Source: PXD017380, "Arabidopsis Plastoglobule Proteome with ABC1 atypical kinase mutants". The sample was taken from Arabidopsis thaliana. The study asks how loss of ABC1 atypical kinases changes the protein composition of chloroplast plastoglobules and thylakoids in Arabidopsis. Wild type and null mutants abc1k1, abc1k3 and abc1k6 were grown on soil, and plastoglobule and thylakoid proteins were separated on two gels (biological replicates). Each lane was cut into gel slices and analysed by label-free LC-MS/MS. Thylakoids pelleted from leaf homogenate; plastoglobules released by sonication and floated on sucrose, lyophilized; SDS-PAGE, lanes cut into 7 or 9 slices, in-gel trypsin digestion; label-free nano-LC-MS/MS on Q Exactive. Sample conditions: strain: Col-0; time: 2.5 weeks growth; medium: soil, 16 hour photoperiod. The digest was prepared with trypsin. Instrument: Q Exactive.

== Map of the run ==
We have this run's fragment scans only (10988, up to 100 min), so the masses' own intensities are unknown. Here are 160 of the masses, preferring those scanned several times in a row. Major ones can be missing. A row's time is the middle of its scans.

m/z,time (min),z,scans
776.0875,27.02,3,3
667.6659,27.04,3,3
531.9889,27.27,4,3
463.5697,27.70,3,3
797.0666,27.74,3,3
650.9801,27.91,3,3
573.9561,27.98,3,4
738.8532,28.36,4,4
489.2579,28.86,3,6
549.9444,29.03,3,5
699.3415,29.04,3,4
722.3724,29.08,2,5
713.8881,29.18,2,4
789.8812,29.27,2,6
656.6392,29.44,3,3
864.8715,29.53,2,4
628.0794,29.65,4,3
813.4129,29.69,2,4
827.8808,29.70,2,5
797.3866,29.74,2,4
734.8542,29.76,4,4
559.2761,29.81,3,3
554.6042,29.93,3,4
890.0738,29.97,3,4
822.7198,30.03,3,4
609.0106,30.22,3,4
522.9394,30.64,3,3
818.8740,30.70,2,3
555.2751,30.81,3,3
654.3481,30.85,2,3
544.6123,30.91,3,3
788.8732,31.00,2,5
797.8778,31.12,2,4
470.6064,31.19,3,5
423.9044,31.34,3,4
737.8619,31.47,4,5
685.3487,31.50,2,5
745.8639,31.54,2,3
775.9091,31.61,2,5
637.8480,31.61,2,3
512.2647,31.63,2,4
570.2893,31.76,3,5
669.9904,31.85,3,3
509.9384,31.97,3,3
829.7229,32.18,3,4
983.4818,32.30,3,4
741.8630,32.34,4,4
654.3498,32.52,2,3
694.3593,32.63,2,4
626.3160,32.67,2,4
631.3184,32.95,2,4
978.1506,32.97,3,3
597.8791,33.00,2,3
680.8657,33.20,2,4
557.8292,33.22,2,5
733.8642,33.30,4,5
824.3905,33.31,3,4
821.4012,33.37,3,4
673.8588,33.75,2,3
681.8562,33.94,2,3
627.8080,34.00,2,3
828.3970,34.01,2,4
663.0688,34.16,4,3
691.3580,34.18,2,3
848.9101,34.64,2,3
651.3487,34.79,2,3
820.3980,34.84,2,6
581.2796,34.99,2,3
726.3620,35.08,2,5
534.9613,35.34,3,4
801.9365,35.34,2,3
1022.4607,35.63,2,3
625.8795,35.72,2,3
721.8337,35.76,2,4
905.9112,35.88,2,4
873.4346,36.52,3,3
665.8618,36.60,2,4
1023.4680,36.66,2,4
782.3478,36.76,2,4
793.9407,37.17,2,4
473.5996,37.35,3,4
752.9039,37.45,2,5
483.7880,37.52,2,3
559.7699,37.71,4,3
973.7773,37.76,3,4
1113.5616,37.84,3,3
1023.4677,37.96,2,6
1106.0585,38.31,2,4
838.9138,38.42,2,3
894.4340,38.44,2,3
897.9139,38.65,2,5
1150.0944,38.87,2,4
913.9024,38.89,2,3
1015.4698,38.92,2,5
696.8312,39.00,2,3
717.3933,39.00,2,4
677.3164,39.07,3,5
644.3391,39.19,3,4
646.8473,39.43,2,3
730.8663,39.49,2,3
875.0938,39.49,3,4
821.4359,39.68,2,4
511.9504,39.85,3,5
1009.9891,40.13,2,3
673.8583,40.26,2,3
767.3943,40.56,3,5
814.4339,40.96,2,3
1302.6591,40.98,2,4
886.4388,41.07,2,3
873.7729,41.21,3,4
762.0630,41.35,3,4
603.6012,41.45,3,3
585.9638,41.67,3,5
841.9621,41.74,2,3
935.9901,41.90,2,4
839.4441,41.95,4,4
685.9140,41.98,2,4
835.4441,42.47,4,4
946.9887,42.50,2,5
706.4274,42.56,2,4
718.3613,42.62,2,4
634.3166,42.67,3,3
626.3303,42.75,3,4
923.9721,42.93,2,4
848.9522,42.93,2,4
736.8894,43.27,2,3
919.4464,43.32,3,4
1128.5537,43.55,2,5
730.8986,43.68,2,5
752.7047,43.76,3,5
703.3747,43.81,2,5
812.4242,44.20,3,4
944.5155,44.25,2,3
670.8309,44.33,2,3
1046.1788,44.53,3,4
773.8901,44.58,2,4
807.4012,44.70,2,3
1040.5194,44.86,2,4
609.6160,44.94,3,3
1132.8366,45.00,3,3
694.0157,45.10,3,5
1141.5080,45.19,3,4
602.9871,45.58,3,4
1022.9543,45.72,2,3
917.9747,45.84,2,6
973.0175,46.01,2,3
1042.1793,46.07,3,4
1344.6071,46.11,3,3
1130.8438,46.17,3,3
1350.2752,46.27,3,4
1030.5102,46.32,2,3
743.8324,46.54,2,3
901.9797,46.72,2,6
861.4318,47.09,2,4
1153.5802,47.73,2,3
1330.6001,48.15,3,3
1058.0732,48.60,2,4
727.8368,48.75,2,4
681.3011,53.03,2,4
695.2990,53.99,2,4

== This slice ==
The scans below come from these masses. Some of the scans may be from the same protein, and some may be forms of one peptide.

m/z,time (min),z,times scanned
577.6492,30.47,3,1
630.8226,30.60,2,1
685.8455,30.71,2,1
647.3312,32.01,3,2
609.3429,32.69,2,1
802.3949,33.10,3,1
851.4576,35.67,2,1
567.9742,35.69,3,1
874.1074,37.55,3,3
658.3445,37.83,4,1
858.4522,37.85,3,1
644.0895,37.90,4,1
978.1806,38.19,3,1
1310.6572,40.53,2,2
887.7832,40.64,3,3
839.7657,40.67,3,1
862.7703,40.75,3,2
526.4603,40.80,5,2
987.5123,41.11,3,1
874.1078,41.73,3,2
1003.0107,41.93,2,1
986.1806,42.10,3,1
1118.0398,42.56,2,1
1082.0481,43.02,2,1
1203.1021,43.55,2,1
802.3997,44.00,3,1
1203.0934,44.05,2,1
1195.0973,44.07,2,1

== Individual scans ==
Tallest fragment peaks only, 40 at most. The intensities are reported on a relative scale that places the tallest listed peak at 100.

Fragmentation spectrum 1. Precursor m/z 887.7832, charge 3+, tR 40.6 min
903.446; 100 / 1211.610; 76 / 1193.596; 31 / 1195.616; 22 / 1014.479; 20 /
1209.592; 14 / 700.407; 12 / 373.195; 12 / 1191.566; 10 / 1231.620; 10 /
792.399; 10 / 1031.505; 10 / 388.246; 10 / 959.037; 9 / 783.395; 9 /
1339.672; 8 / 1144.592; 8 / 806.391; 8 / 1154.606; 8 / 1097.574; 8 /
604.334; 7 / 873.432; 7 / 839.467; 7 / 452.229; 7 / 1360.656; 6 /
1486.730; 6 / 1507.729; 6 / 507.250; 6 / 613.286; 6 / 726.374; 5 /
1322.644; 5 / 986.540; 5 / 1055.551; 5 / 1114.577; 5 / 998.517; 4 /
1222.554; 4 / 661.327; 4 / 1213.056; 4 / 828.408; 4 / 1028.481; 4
Explained peaks: 604.33 y6+, 806.39 y8+, 903.45 y9+, 452.23 y9++, 1031.51 y10+, 1144.59 y11+, 1231.62 y12+, 1360.66 y13+, 1507.73 y14+, 998.52 b9+, 1055.55 b10+, 1154.61 b11+, 1014.48 y10-NH3+, 507.25 y10-H2O++, 613.29 internal-PETGEV
Best hit: SK(cam)PETGEVIGVFESLQPSDTDLGAK, 20%; (cam)-SKPETGEVIGVFESLQPSDTDLGAK, 10%
The site of the modification is ambiguous.

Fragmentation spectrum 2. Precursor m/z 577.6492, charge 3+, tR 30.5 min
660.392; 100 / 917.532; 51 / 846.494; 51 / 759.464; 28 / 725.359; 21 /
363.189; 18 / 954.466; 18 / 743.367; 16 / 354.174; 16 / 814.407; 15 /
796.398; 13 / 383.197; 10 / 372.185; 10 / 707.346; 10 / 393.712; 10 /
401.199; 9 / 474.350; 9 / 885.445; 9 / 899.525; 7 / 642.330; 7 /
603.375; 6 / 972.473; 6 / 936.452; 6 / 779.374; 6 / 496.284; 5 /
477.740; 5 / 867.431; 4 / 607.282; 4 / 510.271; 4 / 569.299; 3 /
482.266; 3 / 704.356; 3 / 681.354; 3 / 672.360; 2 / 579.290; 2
Explained peaks: 603.38 y5+, 660.39 y6+, 759.46 y7+, 846.49 y8+, 917.53 y9+, 642.33 b5+, 743.37 b6+, 372.19 b6++, 814.41 b7+, 885.45 b8+, 972.47 b9+, 899.53 y9-H2O+, 510.27 b4-H2O+, 725.36 b6-H2O+, 363.19 b6-H2O++, 796.40 b7-H2O+, 867.43 b8-H2O+, 954.47 b9-H2O+, 477.74 b9-H2O++
Best hit: ENVK(cam)NTAASVGEITLK, 30%; E(cam)NVKNTAASVGEITLK, 5%
The site of the modification is ambiguous.

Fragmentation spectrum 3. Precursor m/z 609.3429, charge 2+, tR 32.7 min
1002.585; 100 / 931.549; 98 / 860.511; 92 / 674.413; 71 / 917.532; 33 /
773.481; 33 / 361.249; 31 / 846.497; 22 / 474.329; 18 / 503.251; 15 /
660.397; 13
Explained peaks: 361.25 y3+, 474.33 y4+, 674.41 y6+, 773.48 y7+, 860.51 y8+, 931.55 y9+, 1002.59 y10+
Best hit: NTAASVGE(me)ITLK, 85%

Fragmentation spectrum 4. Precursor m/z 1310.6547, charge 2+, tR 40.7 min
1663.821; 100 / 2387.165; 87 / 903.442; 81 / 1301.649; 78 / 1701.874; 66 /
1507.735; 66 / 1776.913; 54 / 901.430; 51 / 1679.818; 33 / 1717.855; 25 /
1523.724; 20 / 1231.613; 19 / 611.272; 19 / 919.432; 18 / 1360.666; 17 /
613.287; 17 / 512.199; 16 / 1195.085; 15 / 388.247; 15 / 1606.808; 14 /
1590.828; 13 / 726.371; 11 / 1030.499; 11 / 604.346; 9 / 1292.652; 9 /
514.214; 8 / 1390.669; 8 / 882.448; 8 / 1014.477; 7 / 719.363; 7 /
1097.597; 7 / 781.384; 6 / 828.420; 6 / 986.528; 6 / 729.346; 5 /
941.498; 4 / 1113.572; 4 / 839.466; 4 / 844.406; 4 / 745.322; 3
Explained peaks: none made
Best hit: unknown

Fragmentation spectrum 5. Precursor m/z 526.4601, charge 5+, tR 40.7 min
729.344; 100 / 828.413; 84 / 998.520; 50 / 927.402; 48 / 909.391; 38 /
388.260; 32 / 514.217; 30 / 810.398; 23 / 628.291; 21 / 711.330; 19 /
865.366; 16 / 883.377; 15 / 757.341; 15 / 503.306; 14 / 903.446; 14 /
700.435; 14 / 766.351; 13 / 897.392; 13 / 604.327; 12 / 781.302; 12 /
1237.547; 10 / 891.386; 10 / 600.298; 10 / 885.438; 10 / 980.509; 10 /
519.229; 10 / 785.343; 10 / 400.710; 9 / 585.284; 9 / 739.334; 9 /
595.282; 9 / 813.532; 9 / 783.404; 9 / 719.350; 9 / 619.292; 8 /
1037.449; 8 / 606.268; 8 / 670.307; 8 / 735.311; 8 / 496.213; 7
Explained peaks: none made
Best hit: unidentified

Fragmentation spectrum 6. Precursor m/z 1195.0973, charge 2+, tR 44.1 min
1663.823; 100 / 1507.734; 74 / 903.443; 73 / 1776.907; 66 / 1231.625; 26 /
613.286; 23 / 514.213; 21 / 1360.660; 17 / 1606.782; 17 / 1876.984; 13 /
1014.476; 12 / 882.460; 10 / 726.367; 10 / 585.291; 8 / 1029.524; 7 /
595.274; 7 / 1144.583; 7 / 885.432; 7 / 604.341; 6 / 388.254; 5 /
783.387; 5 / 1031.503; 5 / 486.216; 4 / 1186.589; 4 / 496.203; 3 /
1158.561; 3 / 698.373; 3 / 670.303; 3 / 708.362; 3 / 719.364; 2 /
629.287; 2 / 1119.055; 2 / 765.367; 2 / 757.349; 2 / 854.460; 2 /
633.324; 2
Explained peaks: 388.25 y4+, 604.34 y6+, 719.36 y7+, 903.44 y9+, 1031.50 y10+, 1144.58 y11+, 1231.63 y12+, 1360.66 y13+, 1507.73 y14+, 1606.78 y15+, 1663.82 y16+, 1776.91 y17+, 514.21 b5+, 613.29 b6+, 726.37 b7+, 783.39 b8+, 882.46 b9+, 1029.52 b10+, 1158.56 b11+, 885.43 y9-H2O+, 1014.48 y10-NH3+, 496.20 b5-H2O+, 595.27 b6-H2O+, 708.36 b7-H2O+, 765.37 b8-H2O+, 585.29 a6+, 698.37 a7+, 854.46 a9+, 1186.59 precursor-NH3++
Best hit: PETGEVIGVFESLQPSDTDLGAK, 99%

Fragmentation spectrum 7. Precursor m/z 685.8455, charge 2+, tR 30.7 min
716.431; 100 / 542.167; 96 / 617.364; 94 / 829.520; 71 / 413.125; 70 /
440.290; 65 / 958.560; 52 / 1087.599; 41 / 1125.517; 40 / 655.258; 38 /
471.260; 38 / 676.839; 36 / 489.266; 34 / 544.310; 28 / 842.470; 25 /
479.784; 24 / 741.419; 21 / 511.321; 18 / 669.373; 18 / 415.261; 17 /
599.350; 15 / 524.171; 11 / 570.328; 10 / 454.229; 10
Explained peaks: 489.27 y4+, 617.36 y5+, 716.43 y6+, 829.52 y7+, 415.26 y7++, 958.56 y8+, 479.78 y8++, 1087.60 y9+, 544.31 y9++, 413.13 b4+, 542.17 b5+, 655.26 b6+, 1125.52 b10+, 471.26 y4-H2O+, 599.35 y5-H2O+, 524.17 b5-H2O+, 676.84 precursor-H2O++
Best hit: GD(-h2o)EEELVKENVK, 80%; GDE(-h2o)EELVKENVK, 5%
The site of the modification is ambiguous.

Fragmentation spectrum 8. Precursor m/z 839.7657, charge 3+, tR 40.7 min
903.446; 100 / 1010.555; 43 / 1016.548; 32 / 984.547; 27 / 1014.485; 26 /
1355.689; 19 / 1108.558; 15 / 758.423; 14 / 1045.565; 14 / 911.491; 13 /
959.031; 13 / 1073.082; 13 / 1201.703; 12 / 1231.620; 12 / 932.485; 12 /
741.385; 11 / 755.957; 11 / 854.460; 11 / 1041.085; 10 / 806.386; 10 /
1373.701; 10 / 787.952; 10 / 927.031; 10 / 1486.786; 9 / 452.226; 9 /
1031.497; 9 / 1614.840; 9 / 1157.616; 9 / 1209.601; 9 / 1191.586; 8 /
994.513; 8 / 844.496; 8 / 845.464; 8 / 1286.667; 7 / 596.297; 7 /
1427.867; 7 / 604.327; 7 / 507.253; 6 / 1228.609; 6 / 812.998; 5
Relative to scan 6, this peptide measures about 128.10 Da heavier. Shared peaks include scan 6's y6+, y9+, y10+ and y12+. Moved by the same mass: scan 6's b6+ to 741.39 (b7+ here), b7+ to 854.46 (b8+ here), b8+ to 911.49 (b9+ here), b9+ to 1010.56 (b10+ here), b10+ to 1157.62 (b11+ here).
Explained peaks: 604.33 y6+, 806.39 y8+, 903.45 y9+, 452.23 y9++, 1031.50 y10+, 1231.62 y12+, 741.39 b7+, 854.46 b8+, 911.49 b9+, 1010.56 b10+, 1157.62 b11+, 1286.67 b12+, 1373.70 b13+, 1486.79 b14+, 1614.84 b15+, 1014.49 y10-NH3+, 507.25 y10-H2O++, 994.51 y19-NH3++, 1355.69 b13-H2O+
Best hit: KPETGEVIGVFESLQPSDTDLGAK, 90%

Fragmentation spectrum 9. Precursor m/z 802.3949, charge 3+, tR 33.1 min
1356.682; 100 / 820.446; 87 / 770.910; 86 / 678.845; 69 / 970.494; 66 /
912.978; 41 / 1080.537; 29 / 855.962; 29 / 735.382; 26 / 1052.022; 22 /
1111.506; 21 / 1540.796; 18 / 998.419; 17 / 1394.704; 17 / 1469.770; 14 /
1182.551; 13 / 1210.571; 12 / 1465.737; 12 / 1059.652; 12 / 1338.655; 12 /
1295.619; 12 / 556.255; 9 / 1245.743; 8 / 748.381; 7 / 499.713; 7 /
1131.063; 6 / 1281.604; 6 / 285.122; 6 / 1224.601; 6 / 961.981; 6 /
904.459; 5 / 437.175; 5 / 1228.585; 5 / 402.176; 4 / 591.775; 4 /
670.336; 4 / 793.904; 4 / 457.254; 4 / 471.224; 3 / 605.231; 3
Explained peaks: 1356.68 y13+, 678.85 y13++, 1469.77 y14+, 735.38 y14++, 1540.80 y15+, 770.91 y15++, 820.45 y16++, 855.96 y17++, 912.98 y18++, 970.49 y19++, 1052.02 y20++, 1080.54 y21++, 1131.06 y22++, 1338.66 y13-H2O+, 670.34 y13-NH3++, 904.46 y18-NH3++, 961.98 y19-NH3++, 285.12 b4-H2O+
Best hit: GSTGYDNAVALPAGGRGDEEELVK, 90%

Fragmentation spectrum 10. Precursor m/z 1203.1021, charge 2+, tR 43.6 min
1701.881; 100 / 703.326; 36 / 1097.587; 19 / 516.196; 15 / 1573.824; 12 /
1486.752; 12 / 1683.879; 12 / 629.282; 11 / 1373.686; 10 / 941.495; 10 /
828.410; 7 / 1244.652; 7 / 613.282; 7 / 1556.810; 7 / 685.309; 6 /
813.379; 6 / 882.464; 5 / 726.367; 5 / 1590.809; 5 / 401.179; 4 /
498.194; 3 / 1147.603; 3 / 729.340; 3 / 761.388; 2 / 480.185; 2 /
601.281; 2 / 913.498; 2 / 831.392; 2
Explained peaks: 729.34 b7+, 828.41 b8+, 941.50 b9+, 1097.59 b11+, 1244.65 b12+, 1373.69 b13+, 1573.82 b15+, 1701.88 b16+, 1683.88 b16-H2O+, 913.50 a9+, 516.20 internal-PSDTD, 613.28 internal-PETGEV, 629.28 internal-PSDTDL
Best hit: SKPETGEVIGVFESLQPSDTDLG, 90%

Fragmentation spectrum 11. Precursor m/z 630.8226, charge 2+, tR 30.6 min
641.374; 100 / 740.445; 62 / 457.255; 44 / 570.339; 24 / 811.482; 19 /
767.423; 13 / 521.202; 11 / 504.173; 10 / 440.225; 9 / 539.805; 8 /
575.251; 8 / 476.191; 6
Explained peaks: 457.26 y5+, 570.34 y6+, 641.37 y7+, 740.45 y8+, 811.48 y9+, 521.20 b5+, 440.23 y5-NH3+, 504.17 b5-NH3+
Best hit: GYDNAVALPAGGR, 90%

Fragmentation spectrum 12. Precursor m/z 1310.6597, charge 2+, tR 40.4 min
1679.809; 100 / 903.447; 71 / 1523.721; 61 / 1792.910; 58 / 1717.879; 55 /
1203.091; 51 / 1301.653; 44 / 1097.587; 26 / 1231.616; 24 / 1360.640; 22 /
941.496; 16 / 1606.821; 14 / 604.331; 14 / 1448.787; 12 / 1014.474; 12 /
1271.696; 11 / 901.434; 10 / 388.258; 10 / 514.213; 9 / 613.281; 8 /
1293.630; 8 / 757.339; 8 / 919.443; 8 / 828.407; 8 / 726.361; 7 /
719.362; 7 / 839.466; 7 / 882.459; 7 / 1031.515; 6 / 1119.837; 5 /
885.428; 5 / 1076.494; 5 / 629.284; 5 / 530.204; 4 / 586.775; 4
Explained peaks: none made
Best hit: unknown

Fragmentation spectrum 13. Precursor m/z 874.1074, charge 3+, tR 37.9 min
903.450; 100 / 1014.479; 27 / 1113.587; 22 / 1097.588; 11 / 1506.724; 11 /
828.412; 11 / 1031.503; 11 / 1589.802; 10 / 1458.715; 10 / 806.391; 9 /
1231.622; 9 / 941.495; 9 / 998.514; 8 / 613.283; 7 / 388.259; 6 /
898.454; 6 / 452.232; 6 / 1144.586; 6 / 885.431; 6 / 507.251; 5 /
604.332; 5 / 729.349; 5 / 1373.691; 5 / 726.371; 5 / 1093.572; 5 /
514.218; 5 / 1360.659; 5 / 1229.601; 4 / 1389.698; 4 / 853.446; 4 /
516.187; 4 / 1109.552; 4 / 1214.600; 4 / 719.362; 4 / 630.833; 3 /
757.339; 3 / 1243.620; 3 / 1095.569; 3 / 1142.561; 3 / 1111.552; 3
Explained peaks: none made
Best hit: none found

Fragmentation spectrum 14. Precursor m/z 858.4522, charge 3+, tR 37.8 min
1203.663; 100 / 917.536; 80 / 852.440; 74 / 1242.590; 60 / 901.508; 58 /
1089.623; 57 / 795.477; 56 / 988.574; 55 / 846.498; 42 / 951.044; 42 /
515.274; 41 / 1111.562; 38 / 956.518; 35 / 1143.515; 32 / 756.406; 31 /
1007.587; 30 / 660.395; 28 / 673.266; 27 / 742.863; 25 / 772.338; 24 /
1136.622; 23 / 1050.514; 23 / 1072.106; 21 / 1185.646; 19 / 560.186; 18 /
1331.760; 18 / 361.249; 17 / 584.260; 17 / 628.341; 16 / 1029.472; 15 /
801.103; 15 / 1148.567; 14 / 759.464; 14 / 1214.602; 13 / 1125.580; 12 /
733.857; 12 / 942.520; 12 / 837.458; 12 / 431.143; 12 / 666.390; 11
Explained peaks: 361.25 y3+, 660.40 y6+, 759.46 y7+, 846.50 y8+, 917.54 y9+, 988.57 y10+, 1089.62 y11+, 1203.66 y12+, 1331.76 y13+, 666.39 y13++, 837.46 y16++, 901.51 y17++, 951.04 y18++, 1007.59 y19++, 1072.11 y20++, 1136.62 y21++, 801.10 y22+++, 431.14 b4+, 560.19 b5+, 673.27 b6+, 772.34 b7+, 1029.47 b9+, 1143.52 b10+, 1242.59 b11+, 742.86 b13++, 1050.51 b20++, 1185.65 y12-H2O+, 942.52 y18-NH3++, 733.86 b13-H2O++, 1148.57 b22-H2O++, 1214.60 a11+, 852.44 precursor-H2O+++
Best hit: GDEEELVKENVKNTAASVGEITLK, 99%

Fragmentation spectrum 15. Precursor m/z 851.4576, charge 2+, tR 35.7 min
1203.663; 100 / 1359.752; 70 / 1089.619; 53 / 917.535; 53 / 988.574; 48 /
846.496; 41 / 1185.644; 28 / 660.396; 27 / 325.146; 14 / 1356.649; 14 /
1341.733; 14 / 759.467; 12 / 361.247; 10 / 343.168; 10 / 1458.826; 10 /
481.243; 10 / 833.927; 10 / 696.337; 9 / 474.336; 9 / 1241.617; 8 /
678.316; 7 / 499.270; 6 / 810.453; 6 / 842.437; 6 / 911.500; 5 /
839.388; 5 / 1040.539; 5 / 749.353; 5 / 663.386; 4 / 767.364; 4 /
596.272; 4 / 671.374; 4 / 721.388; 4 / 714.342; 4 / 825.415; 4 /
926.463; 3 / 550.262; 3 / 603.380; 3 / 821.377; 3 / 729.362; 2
Relative to scan 14, this peptide measures about 871.43 Da lighter. The peaks in common include scan 14's y3+, y6+, y7+, y8+, y9+, y10+, y11+ and y12+.
Explained peaks: 361.25 y3+, 474.34 y4+, 603.38 y5+, 660.40 y6+, 759.47 y7+, 846.50 y8+, 917.54 y9+, 988.57 y10+, 1089.62 y11+, 1203.66 y12+, 1359.75 y13+, 1458.83 y14+, 343.17 b3+, 714.34 b6+, 1185.64 y12-H2O+, 1341.73 y13-H2O+, 671.37 y13-H2O++, 481.24 b4-H2O+, 596.27 b5-NH3+, 696.34 b6-H2O+, 767.36 b7-H2O+, 839.39 b8-NH3+
Best hit: ENVK(fo)NTAASVGEITLK, 90%

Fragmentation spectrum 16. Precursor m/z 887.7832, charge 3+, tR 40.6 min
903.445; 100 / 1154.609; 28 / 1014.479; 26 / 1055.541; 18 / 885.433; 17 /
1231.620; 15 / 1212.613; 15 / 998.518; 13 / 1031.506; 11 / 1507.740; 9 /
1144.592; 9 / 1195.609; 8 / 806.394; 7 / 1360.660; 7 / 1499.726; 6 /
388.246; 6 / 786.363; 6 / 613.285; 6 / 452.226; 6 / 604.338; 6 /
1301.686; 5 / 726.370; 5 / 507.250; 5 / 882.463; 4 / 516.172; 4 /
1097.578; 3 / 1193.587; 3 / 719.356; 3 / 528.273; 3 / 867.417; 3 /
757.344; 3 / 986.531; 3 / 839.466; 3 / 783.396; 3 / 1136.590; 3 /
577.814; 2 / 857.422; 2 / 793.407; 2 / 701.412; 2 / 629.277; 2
Explained peaks: 604.34 y6+, 719.36 y7+, 806.39 y8+, 903.45 y9+, 452.23 y9++, 1031.51 y10+, 1144.59 y11+, 1231.62 y12+, 1360.66 y13+, 1507.74 y14+, 786.36 b7+, 885.43 b8+, 998.52 b9+, 1055.54 b10+, 528.27 b10++, 1154.61 b11+, 577.81 b11++, 1301.69 b12+, 1014.48 y10-NH3+, 507.25 y10-H2O++, 867.42 b8-H2O+, 1136.59 b11-H2O+, 1499.73 b14-H2O+, 613.29 internal-PETGEV, 629.28 internal-PSDTDL
Best hit: SK(cam)PETGEVIGVFESLQPSDTDLGAK, 40%; (cam)-SKPETGEVIGVFESLQPSDTDLGAK, 20%; SKPE(cam)TGEVIGVFESLQPSDTDLGAK, 5%; SKPETGE(cam)VIGVFESLQPSDTDLGAK, 5%
The site of the modification is ambiguous.

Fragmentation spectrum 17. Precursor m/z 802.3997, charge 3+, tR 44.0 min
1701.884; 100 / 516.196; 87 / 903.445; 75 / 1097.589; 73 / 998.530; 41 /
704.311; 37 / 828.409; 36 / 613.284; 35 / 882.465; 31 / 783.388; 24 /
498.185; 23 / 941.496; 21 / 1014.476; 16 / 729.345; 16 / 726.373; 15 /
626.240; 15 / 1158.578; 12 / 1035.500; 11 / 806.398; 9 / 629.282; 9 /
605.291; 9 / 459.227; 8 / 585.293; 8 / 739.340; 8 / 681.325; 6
The same neutral mass as scan 10, in a different charge state and at about the same time. Recurring here: scan 10's b7+, b8+, b9+, b11+ and b16+.
Explained peaks: 704.31 y7+, 729.35 b7+, 828.41 b8+, 941.50 b9+, 998.53 b10+, 1097.59 b11+, 1701.88 b16+, 1014.48 y10-H2O+, 516.20 internal-PSDTD, 613.28 internal-PETGEV, 629.28 internal-PSDTDL
Best hit: SKPETGEVIGVFESLQPSDTDLG, 90%

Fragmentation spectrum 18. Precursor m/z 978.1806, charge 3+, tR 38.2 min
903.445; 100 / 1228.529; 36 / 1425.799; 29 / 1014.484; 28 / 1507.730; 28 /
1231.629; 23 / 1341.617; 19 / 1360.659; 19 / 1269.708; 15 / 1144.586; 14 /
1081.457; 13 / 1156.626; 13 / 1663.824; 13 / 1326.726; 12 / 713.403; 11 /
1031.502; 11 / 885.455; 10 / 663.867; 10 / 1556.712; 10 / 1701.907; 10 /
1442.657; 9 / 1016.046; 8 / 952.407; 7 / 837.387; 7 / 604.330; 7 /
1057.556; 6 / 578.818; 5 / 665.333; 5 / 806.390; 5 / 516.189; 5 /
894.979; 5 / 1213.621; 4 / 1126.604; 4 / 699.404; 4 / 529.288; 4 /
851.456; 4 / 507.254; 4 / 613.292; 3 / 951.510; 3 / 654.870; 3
Compared with scan 8, this peptide measures about 415.24 Da heavier. The peaks in common include that scan's y6+, y8+, y9+, y10+ and y12+. Moved by the same mass: that scan's b7+ to 1156.63 (b11+ here), b8+ to 1269.71 (b12+ here), b9+ to 1326.73 (b13+ here), b10+ to 1425.80 (b14+ here), b12+ to 1701.91 (b16+ here).
Explained peaks: 604.33 y6+, 806.39 y8+, 903.45 y9+, 1031.50 y10+, 1144.59 y11+, 1231.63 y12+, 1360.66 y13+, 1507.73 y14+, 1663.82 y16+, 1057.56 b10+, 529.29 b10++, 1156.63 b11+, 578.82 b11++, 1269.71 b12+, 1326.73 b13+, 663.87 b13++, 1425.80 b14+, 713.40 b14++, 1701.91 b16+, 851.46 b16++, 894.98 b17++, 951.51 b18++, 1014.48 y10-NH3+, 507.25 y10-H2O++, 1213.62 y12-H2O+, 654.87 b13-H2O++
Best hit: VTKSKPETGEVIGVFESLQPSDTDLGAK, 90%

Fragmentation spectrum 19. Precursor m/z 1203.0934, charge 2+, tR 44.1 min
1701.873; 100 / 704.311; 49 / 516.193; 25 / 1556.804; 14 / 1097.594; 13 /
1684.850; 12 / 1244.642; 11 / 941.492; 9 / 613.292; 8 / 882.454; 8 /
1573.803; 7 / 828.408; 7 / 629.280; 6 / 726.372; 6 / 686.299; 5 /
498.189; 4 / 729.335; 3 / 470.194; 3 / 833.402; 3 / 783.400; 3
Same neutral mass as scan 17, at another charge and at about the same time. Recurring here: that scan's b7+, b8+, b9+, b11+, b16+ and y7+.
Explained peaks: 704.31 y7+, 729.34 b7+, 828.41 b8+, 941.49 b9+, 1097.59 b11+, 1244.64 b12+, 1573.80 b15+, 1701.87 b16+, 686.30 y7-H2O+, 1556.80 b15-NH3+, 1684.85 b16-NH3+, 516.19 internal-PSDTD, 629.28 internal-PSDTDL
Best hit: SKPETGEVIGVFESLQPSDTDLG, 90%

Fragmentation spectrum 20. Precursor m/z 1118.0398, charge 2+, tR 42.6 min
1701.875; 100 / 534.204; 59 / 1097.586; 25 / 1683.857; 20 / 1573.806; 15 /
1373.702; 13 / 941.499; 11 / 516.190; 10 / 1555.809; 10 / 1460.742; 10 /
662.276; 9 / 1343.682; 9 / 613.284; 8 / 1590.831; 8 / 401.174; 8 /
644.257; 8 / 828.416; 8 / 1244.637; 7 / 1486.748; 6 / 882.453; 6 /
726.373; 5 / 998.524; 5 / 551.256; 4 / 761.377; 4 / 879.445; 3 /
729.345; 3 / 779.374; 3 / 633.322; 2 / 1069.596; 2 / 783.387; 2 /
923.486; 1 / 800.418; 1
Against scan 19, this peptide measures about 170.11 Da lighter. Recurring here: scan 19's b7+, b8+, b9+, b11+, b12+, b15+ and b16+. Shifted by that mass: that scan's y7+ to 534.20 (y5+ here).
Explained peaks: 534.20 y5+, 729.35 b7+, 828.42 b8+, 941.50 b9+, 998.52 b10+, 1097.59 b11+, 1244.64 b12+, 1373.70 b13+, 1460.74 b14+, 1573.81 b15+, 1701.88 b16+, 516.19 y5-H2O+, 644.26 y6-H2O+, 923.49 b9-H2O+, 1555.81 b15-H2O+, 1683.86 b16-H2O+, 800.42 a8+, 1069.60 a11+, 613.28 internal-PETGEV
Best hit: SKPETGEVIGVFESLQPSDTD, 99%

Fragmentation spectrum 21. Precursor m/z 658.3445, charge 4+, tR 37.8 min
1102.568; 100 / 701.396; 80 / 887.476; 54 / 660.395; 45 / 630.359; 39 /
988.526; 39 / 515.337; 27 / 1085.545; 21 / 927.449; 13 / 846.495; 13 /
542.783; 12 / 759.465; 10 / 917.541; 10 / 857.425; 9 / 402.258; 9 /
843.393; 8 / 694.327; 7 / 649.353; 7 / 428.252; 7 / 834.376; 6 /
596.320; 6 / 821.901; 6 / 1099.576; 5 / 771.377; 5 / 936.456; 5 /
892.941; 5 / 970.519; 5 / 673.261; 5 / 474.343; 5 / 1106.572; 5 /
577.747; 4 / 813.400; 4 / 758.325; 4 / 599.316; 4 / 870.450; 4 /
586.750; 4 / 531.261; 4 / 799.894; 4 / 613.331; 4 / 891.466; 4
Explained peaks: 660.40 y6+, 759.47 y7+, 846.50 y8+, 917.54 y9+, 771.38 b13++, 821.90 b14++, 857.43 b15++, 892.94 b16++, 936.46 b17++, 927.45 b17-H2O++
Best hit: GDEEELVK(cam)ENVKNTAASVGEITLK, 15%; GDEEELVKENVK(cam)NTAASVGEITLK, 15%
The site of the modification is ambiguous.

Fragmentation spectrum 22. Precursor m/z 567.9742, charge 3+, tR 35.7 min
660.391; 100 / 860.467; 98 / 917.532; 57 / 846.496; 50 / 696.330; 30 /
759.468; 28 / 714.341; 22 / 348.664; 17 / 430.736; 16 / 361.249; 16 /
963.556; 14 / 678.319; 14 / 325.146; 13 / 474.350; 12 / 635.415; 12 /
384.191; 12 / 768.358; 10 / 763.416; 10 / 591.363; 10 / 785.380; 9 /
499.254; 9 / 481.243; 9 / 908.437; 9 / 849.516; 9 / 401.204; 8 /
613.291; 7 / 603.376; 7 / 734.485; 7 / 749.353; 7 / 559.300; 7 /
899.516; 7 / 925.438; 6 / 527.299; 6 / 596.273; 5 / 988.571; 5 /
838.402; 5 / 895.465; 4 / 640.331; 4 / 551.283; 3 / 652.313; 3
The same neutral mass as scan 15, in a different charge state and at about the same time. Recurring here: that scan's b6+, y3+, y5+, y6+, y7+, y8+, y9+ and y10+.
Explained peaks: 361.25 y3+, 603.38 y5+, 660.39 y6+, 759.47 y7+, 846.50 y8+, 917.53 y9+, 988.57 y10+, 499.25 b4+, 613.29 b5+, 714.34 b6+, 785.38 b7+, 899.52 y9-H2O+, 325.15 b3-H2O+, 481.24 b4-H2O+, 596.27 b5-NH3+, 696.33 b6-H2O+, 348.66 b6-H2O++, 768.36 b7-NH3+, 384.19 b7-H2O++, 838.40 b8-H2O+, 925.44 b9-H2O+, 401.20 internal-GEIT
Best hit: ENVK(fo)NTAASVGEITLK, 70%; (fo)-ENVKNTAASVGEITLK, 20%
The site of the modification is ambiguous.

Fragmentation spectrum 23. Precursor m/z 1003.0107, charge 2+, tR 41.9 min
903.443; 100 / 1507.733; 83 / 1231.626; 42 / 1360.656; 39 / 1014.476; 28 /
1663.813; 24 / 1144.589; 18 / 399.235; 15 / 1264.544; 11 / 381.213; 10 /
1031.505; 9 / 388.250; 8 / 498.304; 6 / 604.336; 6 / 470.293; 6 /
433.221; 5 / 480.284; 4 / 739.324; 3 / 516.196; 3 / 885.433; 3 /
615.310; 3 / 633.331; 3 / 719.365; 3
Compared with scan 6, this peptide measures about 384.17 Da lighter. Shared peaks include that scan's y7+, y9+, y10+, y11+, y12+, y13+, y14+ and y16+.
Explained peaks: 388.25 y4+, 604.34 y6+, 719.37 y7+, 903.44 y9+, 1031.51 y10+, 1144.59 y11+, 1231.63 y12+, 1360.66 y13+, 1507.73 y14+, 1663.81 y16+, 885.43 y9-H2O+, 1014.48 y10-NH3+, 381.21 b4-H2O+, 480.28 b5-H2O+, 516.20 internal-PSDTD
Best hit: EVIGVFESLQPSDTDLGAK, 99%

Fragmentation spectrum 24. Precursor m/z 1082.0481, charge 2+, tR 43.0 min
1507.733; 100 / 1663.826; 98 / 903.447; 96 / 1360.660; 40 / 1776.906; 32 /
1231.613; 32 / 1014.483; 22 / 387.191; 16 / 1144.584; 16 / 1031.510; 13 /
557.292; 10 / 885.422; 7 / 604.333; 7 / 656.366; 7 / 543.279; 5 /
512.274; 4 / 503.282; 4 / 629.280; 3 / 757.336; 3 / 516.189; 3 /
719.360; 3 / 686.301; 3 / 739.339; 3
Against scan 23, this peptide measures about 158.07 Da heavier. Recurring here: that scan's y7+, y9+, y10+, y11+, y12+, y13+, y14+ and y16+.
Explained peaks: 503.28 y5+, 604.33 y6+, 719.36 y7+, 903.45 y9+, 1031.51 y10+, 1144.58 y11+, 1231.61 y12+, 1360.66 y13+, 1507.73 y14+, 1663.83 y16+, 1776.91 y17+, 387.19 b4+, 557.29 b6+, 656.37 b7+, 885.42 y9-H2O+, 1014.48 y10-NH3+, 629.28 internal-PSDTDL
Best hit: TGEVIGVFESLQPSDTDLGAK, 99%

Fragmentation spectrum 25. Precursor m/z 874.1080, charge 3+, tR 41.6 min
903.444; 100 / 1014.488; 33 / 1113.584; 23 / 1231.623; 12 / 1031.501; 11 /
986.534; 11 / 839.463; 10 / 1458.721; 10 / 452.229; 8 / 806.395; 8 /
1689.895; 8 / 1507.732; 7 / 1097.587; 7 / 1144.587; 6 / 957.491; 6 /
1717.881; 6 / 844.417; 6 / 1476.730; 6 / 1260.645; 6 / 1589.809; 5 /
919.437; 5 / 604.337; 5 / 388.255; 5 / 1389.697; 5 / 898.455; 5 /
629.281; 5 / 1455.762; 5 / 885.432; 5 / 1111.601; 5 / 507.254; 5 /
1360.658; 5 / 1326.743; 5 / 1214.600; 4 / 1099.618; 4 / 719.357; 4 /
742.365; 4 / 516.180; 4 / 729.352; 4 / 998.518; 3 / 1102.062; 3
Relative to scan 8, the neutral mass is about 103.03 Da heavier. Recurring here: that scan's y6+, y8+, y9+, y9++, y10+ and y12+. Moved by the same mass: scan 8's b7+ to 844.42 (b8+ here), b8+ to 957.49 (b9+ here), b10+ to 1113.58 (b11+ here), b11+ to 1260.65 (b12+ here), b12+ to 1389.70 (b13+ here).
Explained peaks: 388.26 y4+, 604.34 y6+, 719.36 y7+, 806.40 y8+, 903.44 y9+, 452.23 y9++, 1031.50 y10+, 1144.59 y11+, 1231.62 y12+, 1360.66 y13+, 1507.73 y14+, 844.42 b8+, 957.49 b9+, 1113.58 b11+, 1260.65 b12+, 1389.70 b13+, 1476.73 b14+, 1589.81 b15+, 1717.88 b16+, 885.43 y9-H2O+, 1014.49 y10-NH3+, 507.25 y10-H2O++, 1214.60 y12-NH3+, 1458.72 b14-H2O+, 629.28 internal-P(ox)ETGEV
Best hit: SKP(ox)ETGEVIGVFESLQPSDTDLGAK, 60%

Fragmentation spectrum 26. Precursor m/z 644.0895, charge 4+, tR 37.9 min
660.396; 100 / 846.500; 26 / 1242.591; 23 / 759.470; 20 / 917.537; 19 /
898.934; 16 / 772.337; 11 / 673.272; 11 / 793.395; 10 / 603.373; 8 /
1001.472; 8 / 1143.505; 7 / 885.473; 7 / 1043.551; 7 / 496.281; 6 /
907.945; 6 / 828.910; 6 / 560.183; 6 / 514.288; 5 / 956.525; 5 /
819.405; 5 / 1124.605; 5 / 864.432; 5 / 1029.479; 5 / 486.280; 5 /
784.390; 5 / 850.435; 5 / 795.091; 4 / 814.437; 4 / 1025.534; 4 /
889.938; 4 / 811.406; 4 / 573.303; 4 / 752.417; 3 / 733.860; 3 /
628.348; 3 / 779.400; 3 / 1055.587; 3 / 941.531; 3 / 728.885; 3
The same neutral mass as scan 14, at another charge and at about the same time. Shared peaks include that scan's b7+, b9+, b10+, b11+, y6+, y7+, y8+ and y9+.
Explained peaks: 603.37 y5+, 660.40 y6+, 759.47 y7+, 846.50 y8+, 917.54 y9+, 560.18 b5+, 673.27 b6+, 772.34 b7+, 1029.48 b9+, 1143.51 b10+, 1242.59 b11+, 793.40 b14++, 828.91 b15++, 864.43 b16++, 907.95 b17++, 486.28 y10-NH3++, 733.86 b13-H2O++, 784.39 b14-H2O++, 898.93 b17-H2O++
Best hit: GDEEELVKENVKNTAASVGEITLK, 99%

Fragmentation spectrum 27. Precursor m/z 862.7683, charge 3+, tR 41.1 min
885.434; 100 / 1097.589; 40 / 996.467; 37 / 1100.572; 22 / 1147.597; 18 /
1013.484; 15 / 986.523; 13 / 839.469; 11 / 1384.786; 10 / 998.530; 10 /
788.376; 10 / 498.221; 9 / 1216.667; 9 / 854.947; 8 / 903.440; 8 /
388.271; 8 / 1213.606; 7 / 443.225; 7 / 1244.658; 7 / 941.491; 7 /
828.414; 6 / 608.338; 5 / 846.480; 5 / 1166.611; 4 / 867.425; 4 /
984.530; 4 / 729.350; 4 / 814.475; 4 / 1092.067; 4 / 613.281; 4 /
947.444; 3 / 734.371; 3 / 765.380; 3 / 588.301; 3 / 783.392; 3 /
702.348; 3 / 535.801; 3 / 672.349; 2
Explained peaks: 788.38 y8+, 885.43 y9+, 443.23 y9++, 1013.48 y10+, 1213.61 y12+, 729.35 b7+, 828.41 b8+, 941.49 b9+, 998.53 b10+, 1097.59 b11+, 1244.66 b12+, 867.43 y9-H2O+, 996.47 y10-NH3+, 1216.67 a12+, 613.28 internal-PETGEV
Best hit: SKPETGEVIGVFESLQPSDTD(-h2o)LGAK, 15%; SKPETGEVIGVFESLQPSD(-h2o)TDLGAK, 15%
The site of the modification is ambiguous.

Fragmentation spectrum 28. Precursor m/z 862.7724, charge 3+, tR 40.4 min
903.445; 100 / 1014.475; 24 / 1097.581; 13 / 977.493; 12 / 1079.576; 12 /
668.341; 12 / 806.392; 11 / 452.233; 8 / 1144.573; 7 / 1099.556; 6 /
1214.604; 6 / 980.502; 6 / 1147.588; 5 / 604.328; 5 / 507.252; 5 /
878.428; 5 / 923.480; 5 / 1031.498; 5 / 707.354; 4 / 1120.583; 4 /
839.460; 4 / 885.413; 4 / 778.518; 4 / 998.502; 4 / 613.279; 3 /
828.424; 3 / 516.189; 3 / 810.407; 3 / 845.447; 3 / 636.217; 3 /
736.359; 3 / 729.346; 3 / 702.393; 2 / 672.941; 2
Explained peaks: none made
Best hit: unknown

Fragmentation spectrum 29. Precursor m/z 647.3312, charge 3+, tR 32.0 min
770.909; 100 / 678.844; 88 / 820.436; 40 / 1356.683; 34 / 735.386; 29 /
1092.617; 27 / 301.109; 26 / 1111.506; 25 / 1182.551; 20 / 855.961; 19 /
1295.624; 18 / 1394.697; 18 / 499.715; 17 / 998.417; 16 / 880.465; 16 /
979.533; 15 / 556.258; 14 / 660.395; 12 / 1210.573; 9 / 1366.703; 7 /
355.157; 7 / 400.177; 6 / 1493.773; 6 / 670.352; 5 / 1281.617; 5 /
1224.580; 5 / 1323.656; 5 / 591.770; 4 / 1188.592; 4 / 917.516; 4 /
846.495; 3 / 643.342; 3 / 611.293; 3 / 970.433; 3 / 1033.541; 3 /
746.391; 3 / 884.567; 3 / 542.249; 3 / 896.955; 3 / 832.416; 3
Compared with scan 9, the neutral mass is about 465.19 Da lighter. The peaks in common include scan 9's y13+, y13++, y14++, y15++, y16++ and y17++.
Explained peaks: 746.39 y6+, 1188.59 y11+, 1356.68 y13+, 678.84 y13++, 735.39 y14++, 770.91 y15++, 820.44 y16++, 855.96 y17++, 301.11 b3+, 400.18 b4+
Best hit: DNAVALPAGGRGDEEELVK, 90%

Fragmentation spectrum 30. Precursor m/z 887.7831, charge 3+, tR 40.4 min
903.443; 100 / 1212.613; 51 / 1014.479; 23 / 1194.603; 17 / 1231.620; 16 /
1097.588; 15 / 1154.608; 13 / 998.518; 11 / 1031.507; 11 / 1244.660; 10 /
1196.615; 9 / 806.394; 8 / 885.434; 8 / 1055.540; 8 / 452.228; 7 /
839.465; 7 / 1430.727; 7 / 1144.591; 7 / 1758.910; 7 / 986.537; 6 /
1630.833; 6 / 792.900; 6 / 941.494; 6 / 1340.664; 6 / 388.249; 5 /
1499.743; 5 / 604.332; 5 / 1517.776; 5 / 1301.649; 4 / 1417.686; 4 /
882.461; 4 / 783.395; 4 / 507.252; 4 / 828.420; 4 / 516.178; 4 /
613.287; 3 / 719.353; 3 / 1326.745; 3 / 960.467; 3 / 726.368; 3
Compared with scan 8, this peptide measures about 144.05 Da heavier. Shared peaks include scan 8's y6+, y8+, y9+, y9++, y10+ and y12+. Shifted by that mass: scan 8's b8+ to 998.52 (b10+ here), b12+ to 1430.73 (b13+ here), b13+ to 1517.78 (b14+ here), b14+ to 1630.83 (b15+ here), b15+ to 1758.91 (b16+ here).
Explained peaks: 388.25 y4+, 604.33 y6+, 719.35 y7+, 806.39 y8+, 903.44 y9+, 452.23 y9++, 1031.51 y10+, 1144.59 y11+, 1231.62 y12+, 1417.69 y13+, 828.42 b8+, 941.49 b9+, 998.52 b10+, 1097.59 b11+, 1244.66 b12+, 1430.73 b13+, 1517.78 b14+, 1630.83 b15+, 1758.91 b16+, 885.43 y9-H2O+, 1014.48 y10-NH3+, 507.25 y10-H2O++, 1499.74 b14-H2O+, 613.29 internal-PETGEV
Best hit: SKPETGEVIGVFE(cam)SLQPSDTDLGAK, 75%

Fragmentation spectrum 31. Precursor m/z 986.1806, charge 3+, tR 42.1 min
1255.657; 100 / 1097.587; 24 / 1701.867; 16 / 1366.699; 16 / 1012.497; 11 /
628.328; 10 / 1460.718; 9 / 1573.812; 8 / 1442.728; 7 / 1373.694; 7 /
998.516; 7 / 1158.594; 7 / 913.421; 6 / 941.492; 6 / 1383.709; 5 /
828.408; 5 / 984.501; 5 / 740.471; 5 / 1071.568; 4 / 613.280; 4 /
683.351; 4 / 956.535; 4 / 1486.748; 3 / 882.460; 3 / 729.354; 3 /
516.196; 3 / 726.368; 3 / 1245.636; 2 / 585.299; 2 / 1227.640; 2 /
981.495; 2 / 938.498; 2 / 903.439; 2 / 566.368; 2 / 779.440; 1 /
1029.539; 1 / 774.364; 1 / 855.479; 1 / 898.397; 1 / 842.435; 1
Against scan 10, the neutral mass is about 551.33 Da heavier. Shared peaks include that scan's b7+, b8+, b9+, b11+, b13+, b15+ and b16+.
Explained peaks: 740.47 y7+, 855.48 y8+, 956.54 y9+, 1071.57 y10+, 1158.59 y11+, 1255.66 y12+, 628.33 y12++, 1383.71 y13+, 729.35 b7+, 828.41 b8+, 941.49 b9+, 998.52 b10+, 1097.59 b11+, 1373.69 b13+, 1460.72 b14+, 1573.81 b15+, 1701.87 b16+, 1366.70 y13-NH3+, 683.35 y13-H2O++, 981.50 b10-NH3+, 1227.64 b12-NH3+, 1442.73 b14-H2O+, 842.44 b16-H2O++, 516.20 internal-PSDTD, 613.28 internal-PETGEV
Best hit: SKPETGEVIGVFESLQPSDTDLGAK(fo)VPK, 90%

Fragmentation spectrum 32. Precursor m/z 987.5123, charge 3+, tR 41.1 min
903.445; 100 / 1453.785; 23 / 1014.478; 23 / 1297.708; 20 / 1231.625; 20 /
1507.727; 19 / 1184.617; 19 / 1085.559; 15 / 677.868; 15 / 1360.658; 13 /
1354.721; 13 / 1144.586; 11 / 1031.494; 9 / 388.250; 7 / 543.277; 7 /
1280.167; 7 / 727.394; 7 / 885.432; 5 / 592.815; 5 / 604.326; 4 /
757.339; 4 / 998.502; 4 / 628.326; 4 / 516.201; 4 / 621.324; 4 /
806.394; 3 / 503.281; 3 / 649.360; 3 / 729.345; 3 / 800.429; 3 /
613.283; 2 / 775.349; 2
Explained peaks: 388.25 y4+, 503.28 y5+, 604.33 y6+, 806.39 y8+, 903.45 y9+, 1031.49 y10+, 1144.59 y11+, 1231.63 y12+, 1360.66 y13+, 1507.73 y14+, 1085.56 b10+, 543.28 b10++, 1184.62 b11+, 592.82 b11++, 1297.71 b12+, 649.36 b12++, 1354.72 b13+, 677.87 b13++, 1453.79 b14+, 727.39 b14++, 885.43 y9-H2O+, 1014.48 y10-NH3+, 613.28 internal-PETGEV
Best hit: VTK(fo)SKPETGEVIGVFESLQPSDTDLGAK, 40%; VTKSK(fo)PETGEVIGVFESLQPSDTDLGAK, 35%; (fo)-VTKSKPETGEVIGVFESLQPSDTDLGAK, 10%
The site of the modification is ambiguous.

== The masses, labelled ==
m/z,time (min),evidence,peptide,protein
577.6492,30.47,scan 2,ENVK(cam)NTAASVGEITLK (only a guess),"PSBO1 (or a close relative), if the peptide is right"
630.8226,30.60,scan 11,GYDNAVALPAGGR,PSBO1 (or a close relative)
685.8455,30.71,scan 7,GD(-h2o)EEELVKENVK (site uncertain),PSBO1
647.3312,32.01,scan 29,DNAVALPAGGRGDEEELVK,PSBO1
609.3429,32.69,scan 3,NTAASVGE(me)ITLK,PSBO1 (or a close relative)
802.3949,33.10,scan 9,GSTGYDNAVALPAGGRGDEEELVK,PSBO1
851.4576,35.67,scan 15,ENVK(fo)NTAASVGEITLK,PSBO1 (or a close relative)
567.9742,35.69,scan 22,ENVK(fo)NTAASVGEITLK (site uncertain),PSBO1 (or a close relative)
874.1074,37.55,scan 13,unknown,-
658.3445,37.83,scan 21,GDEEELVK(cam)ENVKNTAASVGEITLK (only a guess),"PSBO1, if the peptide is right"
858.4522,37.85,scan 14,GDEEELVKENVKNTAASVGEITLK,PSBO1
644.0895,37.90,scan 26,GDEEELVKENVKNTAASVGEITLK,PSBO1
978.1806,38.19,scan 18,VTKSKPETGEVIGVFESLQPSDTDLGAK,PSBO1
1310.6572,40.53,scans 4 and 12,unknown,-
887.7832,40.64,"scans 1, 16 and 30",SKPETGEVIGVFE(cam)SLQPSDTDLGAK (uncertain),"PSBO1 (or a close relative), if the peptide is right"
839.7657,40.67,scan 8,KPETGEVIGVFESLQPSDTDLGAK,PSBO1 (or a close relative)
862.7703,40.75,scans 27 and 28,SKPETGEVIGVFESLQPSDTD(-h2o)LGAK (only a guess),"PSBO1 (or a close relative), if the peptide is right"
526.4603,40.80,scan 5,unknown,-
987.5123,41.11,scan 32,VTK(fo)SKPETGEVIGVFESLQPSDTDLGAK (site uncertain),PSBO1
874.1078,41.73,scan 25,SKP(ox)ETGEVIGVFESLQPSDTDLGAK (uncertain),"PSBO1 (or a close relative), if the peptide is right"
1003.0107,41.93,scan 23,EVIGVFESLQPSDTDLGAK,PSBO1 (or a close relative)
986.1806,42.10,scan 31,SKPETGEVIGVFESLQPSDTDLGAK(fo)VPK,PSBO1 (or a close relative)
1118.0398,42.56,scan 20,SKPETGEVIGVFESLQPSDTD,PSBO1 (or a close relative)
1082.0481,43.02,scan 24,TGEVIGVFESLQPSDTDLGAK,PSBO1 (or a close relative)
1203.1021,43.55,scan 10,SKPETGEVIGVFESLQPSDTDLG,PSBO1 (or a close relative)
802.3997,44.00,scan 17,SKPETGEVIGVFESLQPSDTDLG,PSBO1 (or a close relative)
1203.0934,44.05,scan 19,SKPETGEVIGVFESLQPSDTDLG,PSBO1 (or a close relative)
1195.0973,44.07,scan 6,PETGEVIGVFESLQPSDTDLGAK,PSBO1 (or a close relative)

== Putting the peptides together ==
- Scans 3, 6, 7, 8, 9, 10, 11, 14, 15, 17, 18, 19, 20, 22, 23, 24, 26, 29, 31 and 32: 15 peptides of Oxygen-evolving enhancer protein 1-1, chloroplastic (PSBO1, P23321). These scans cover residues 249-319 of its 332 residues. 10 of the peptides could also come from a close relative. Scans 1, 2, 16, 21, 25, 27 and 30 may belong here too.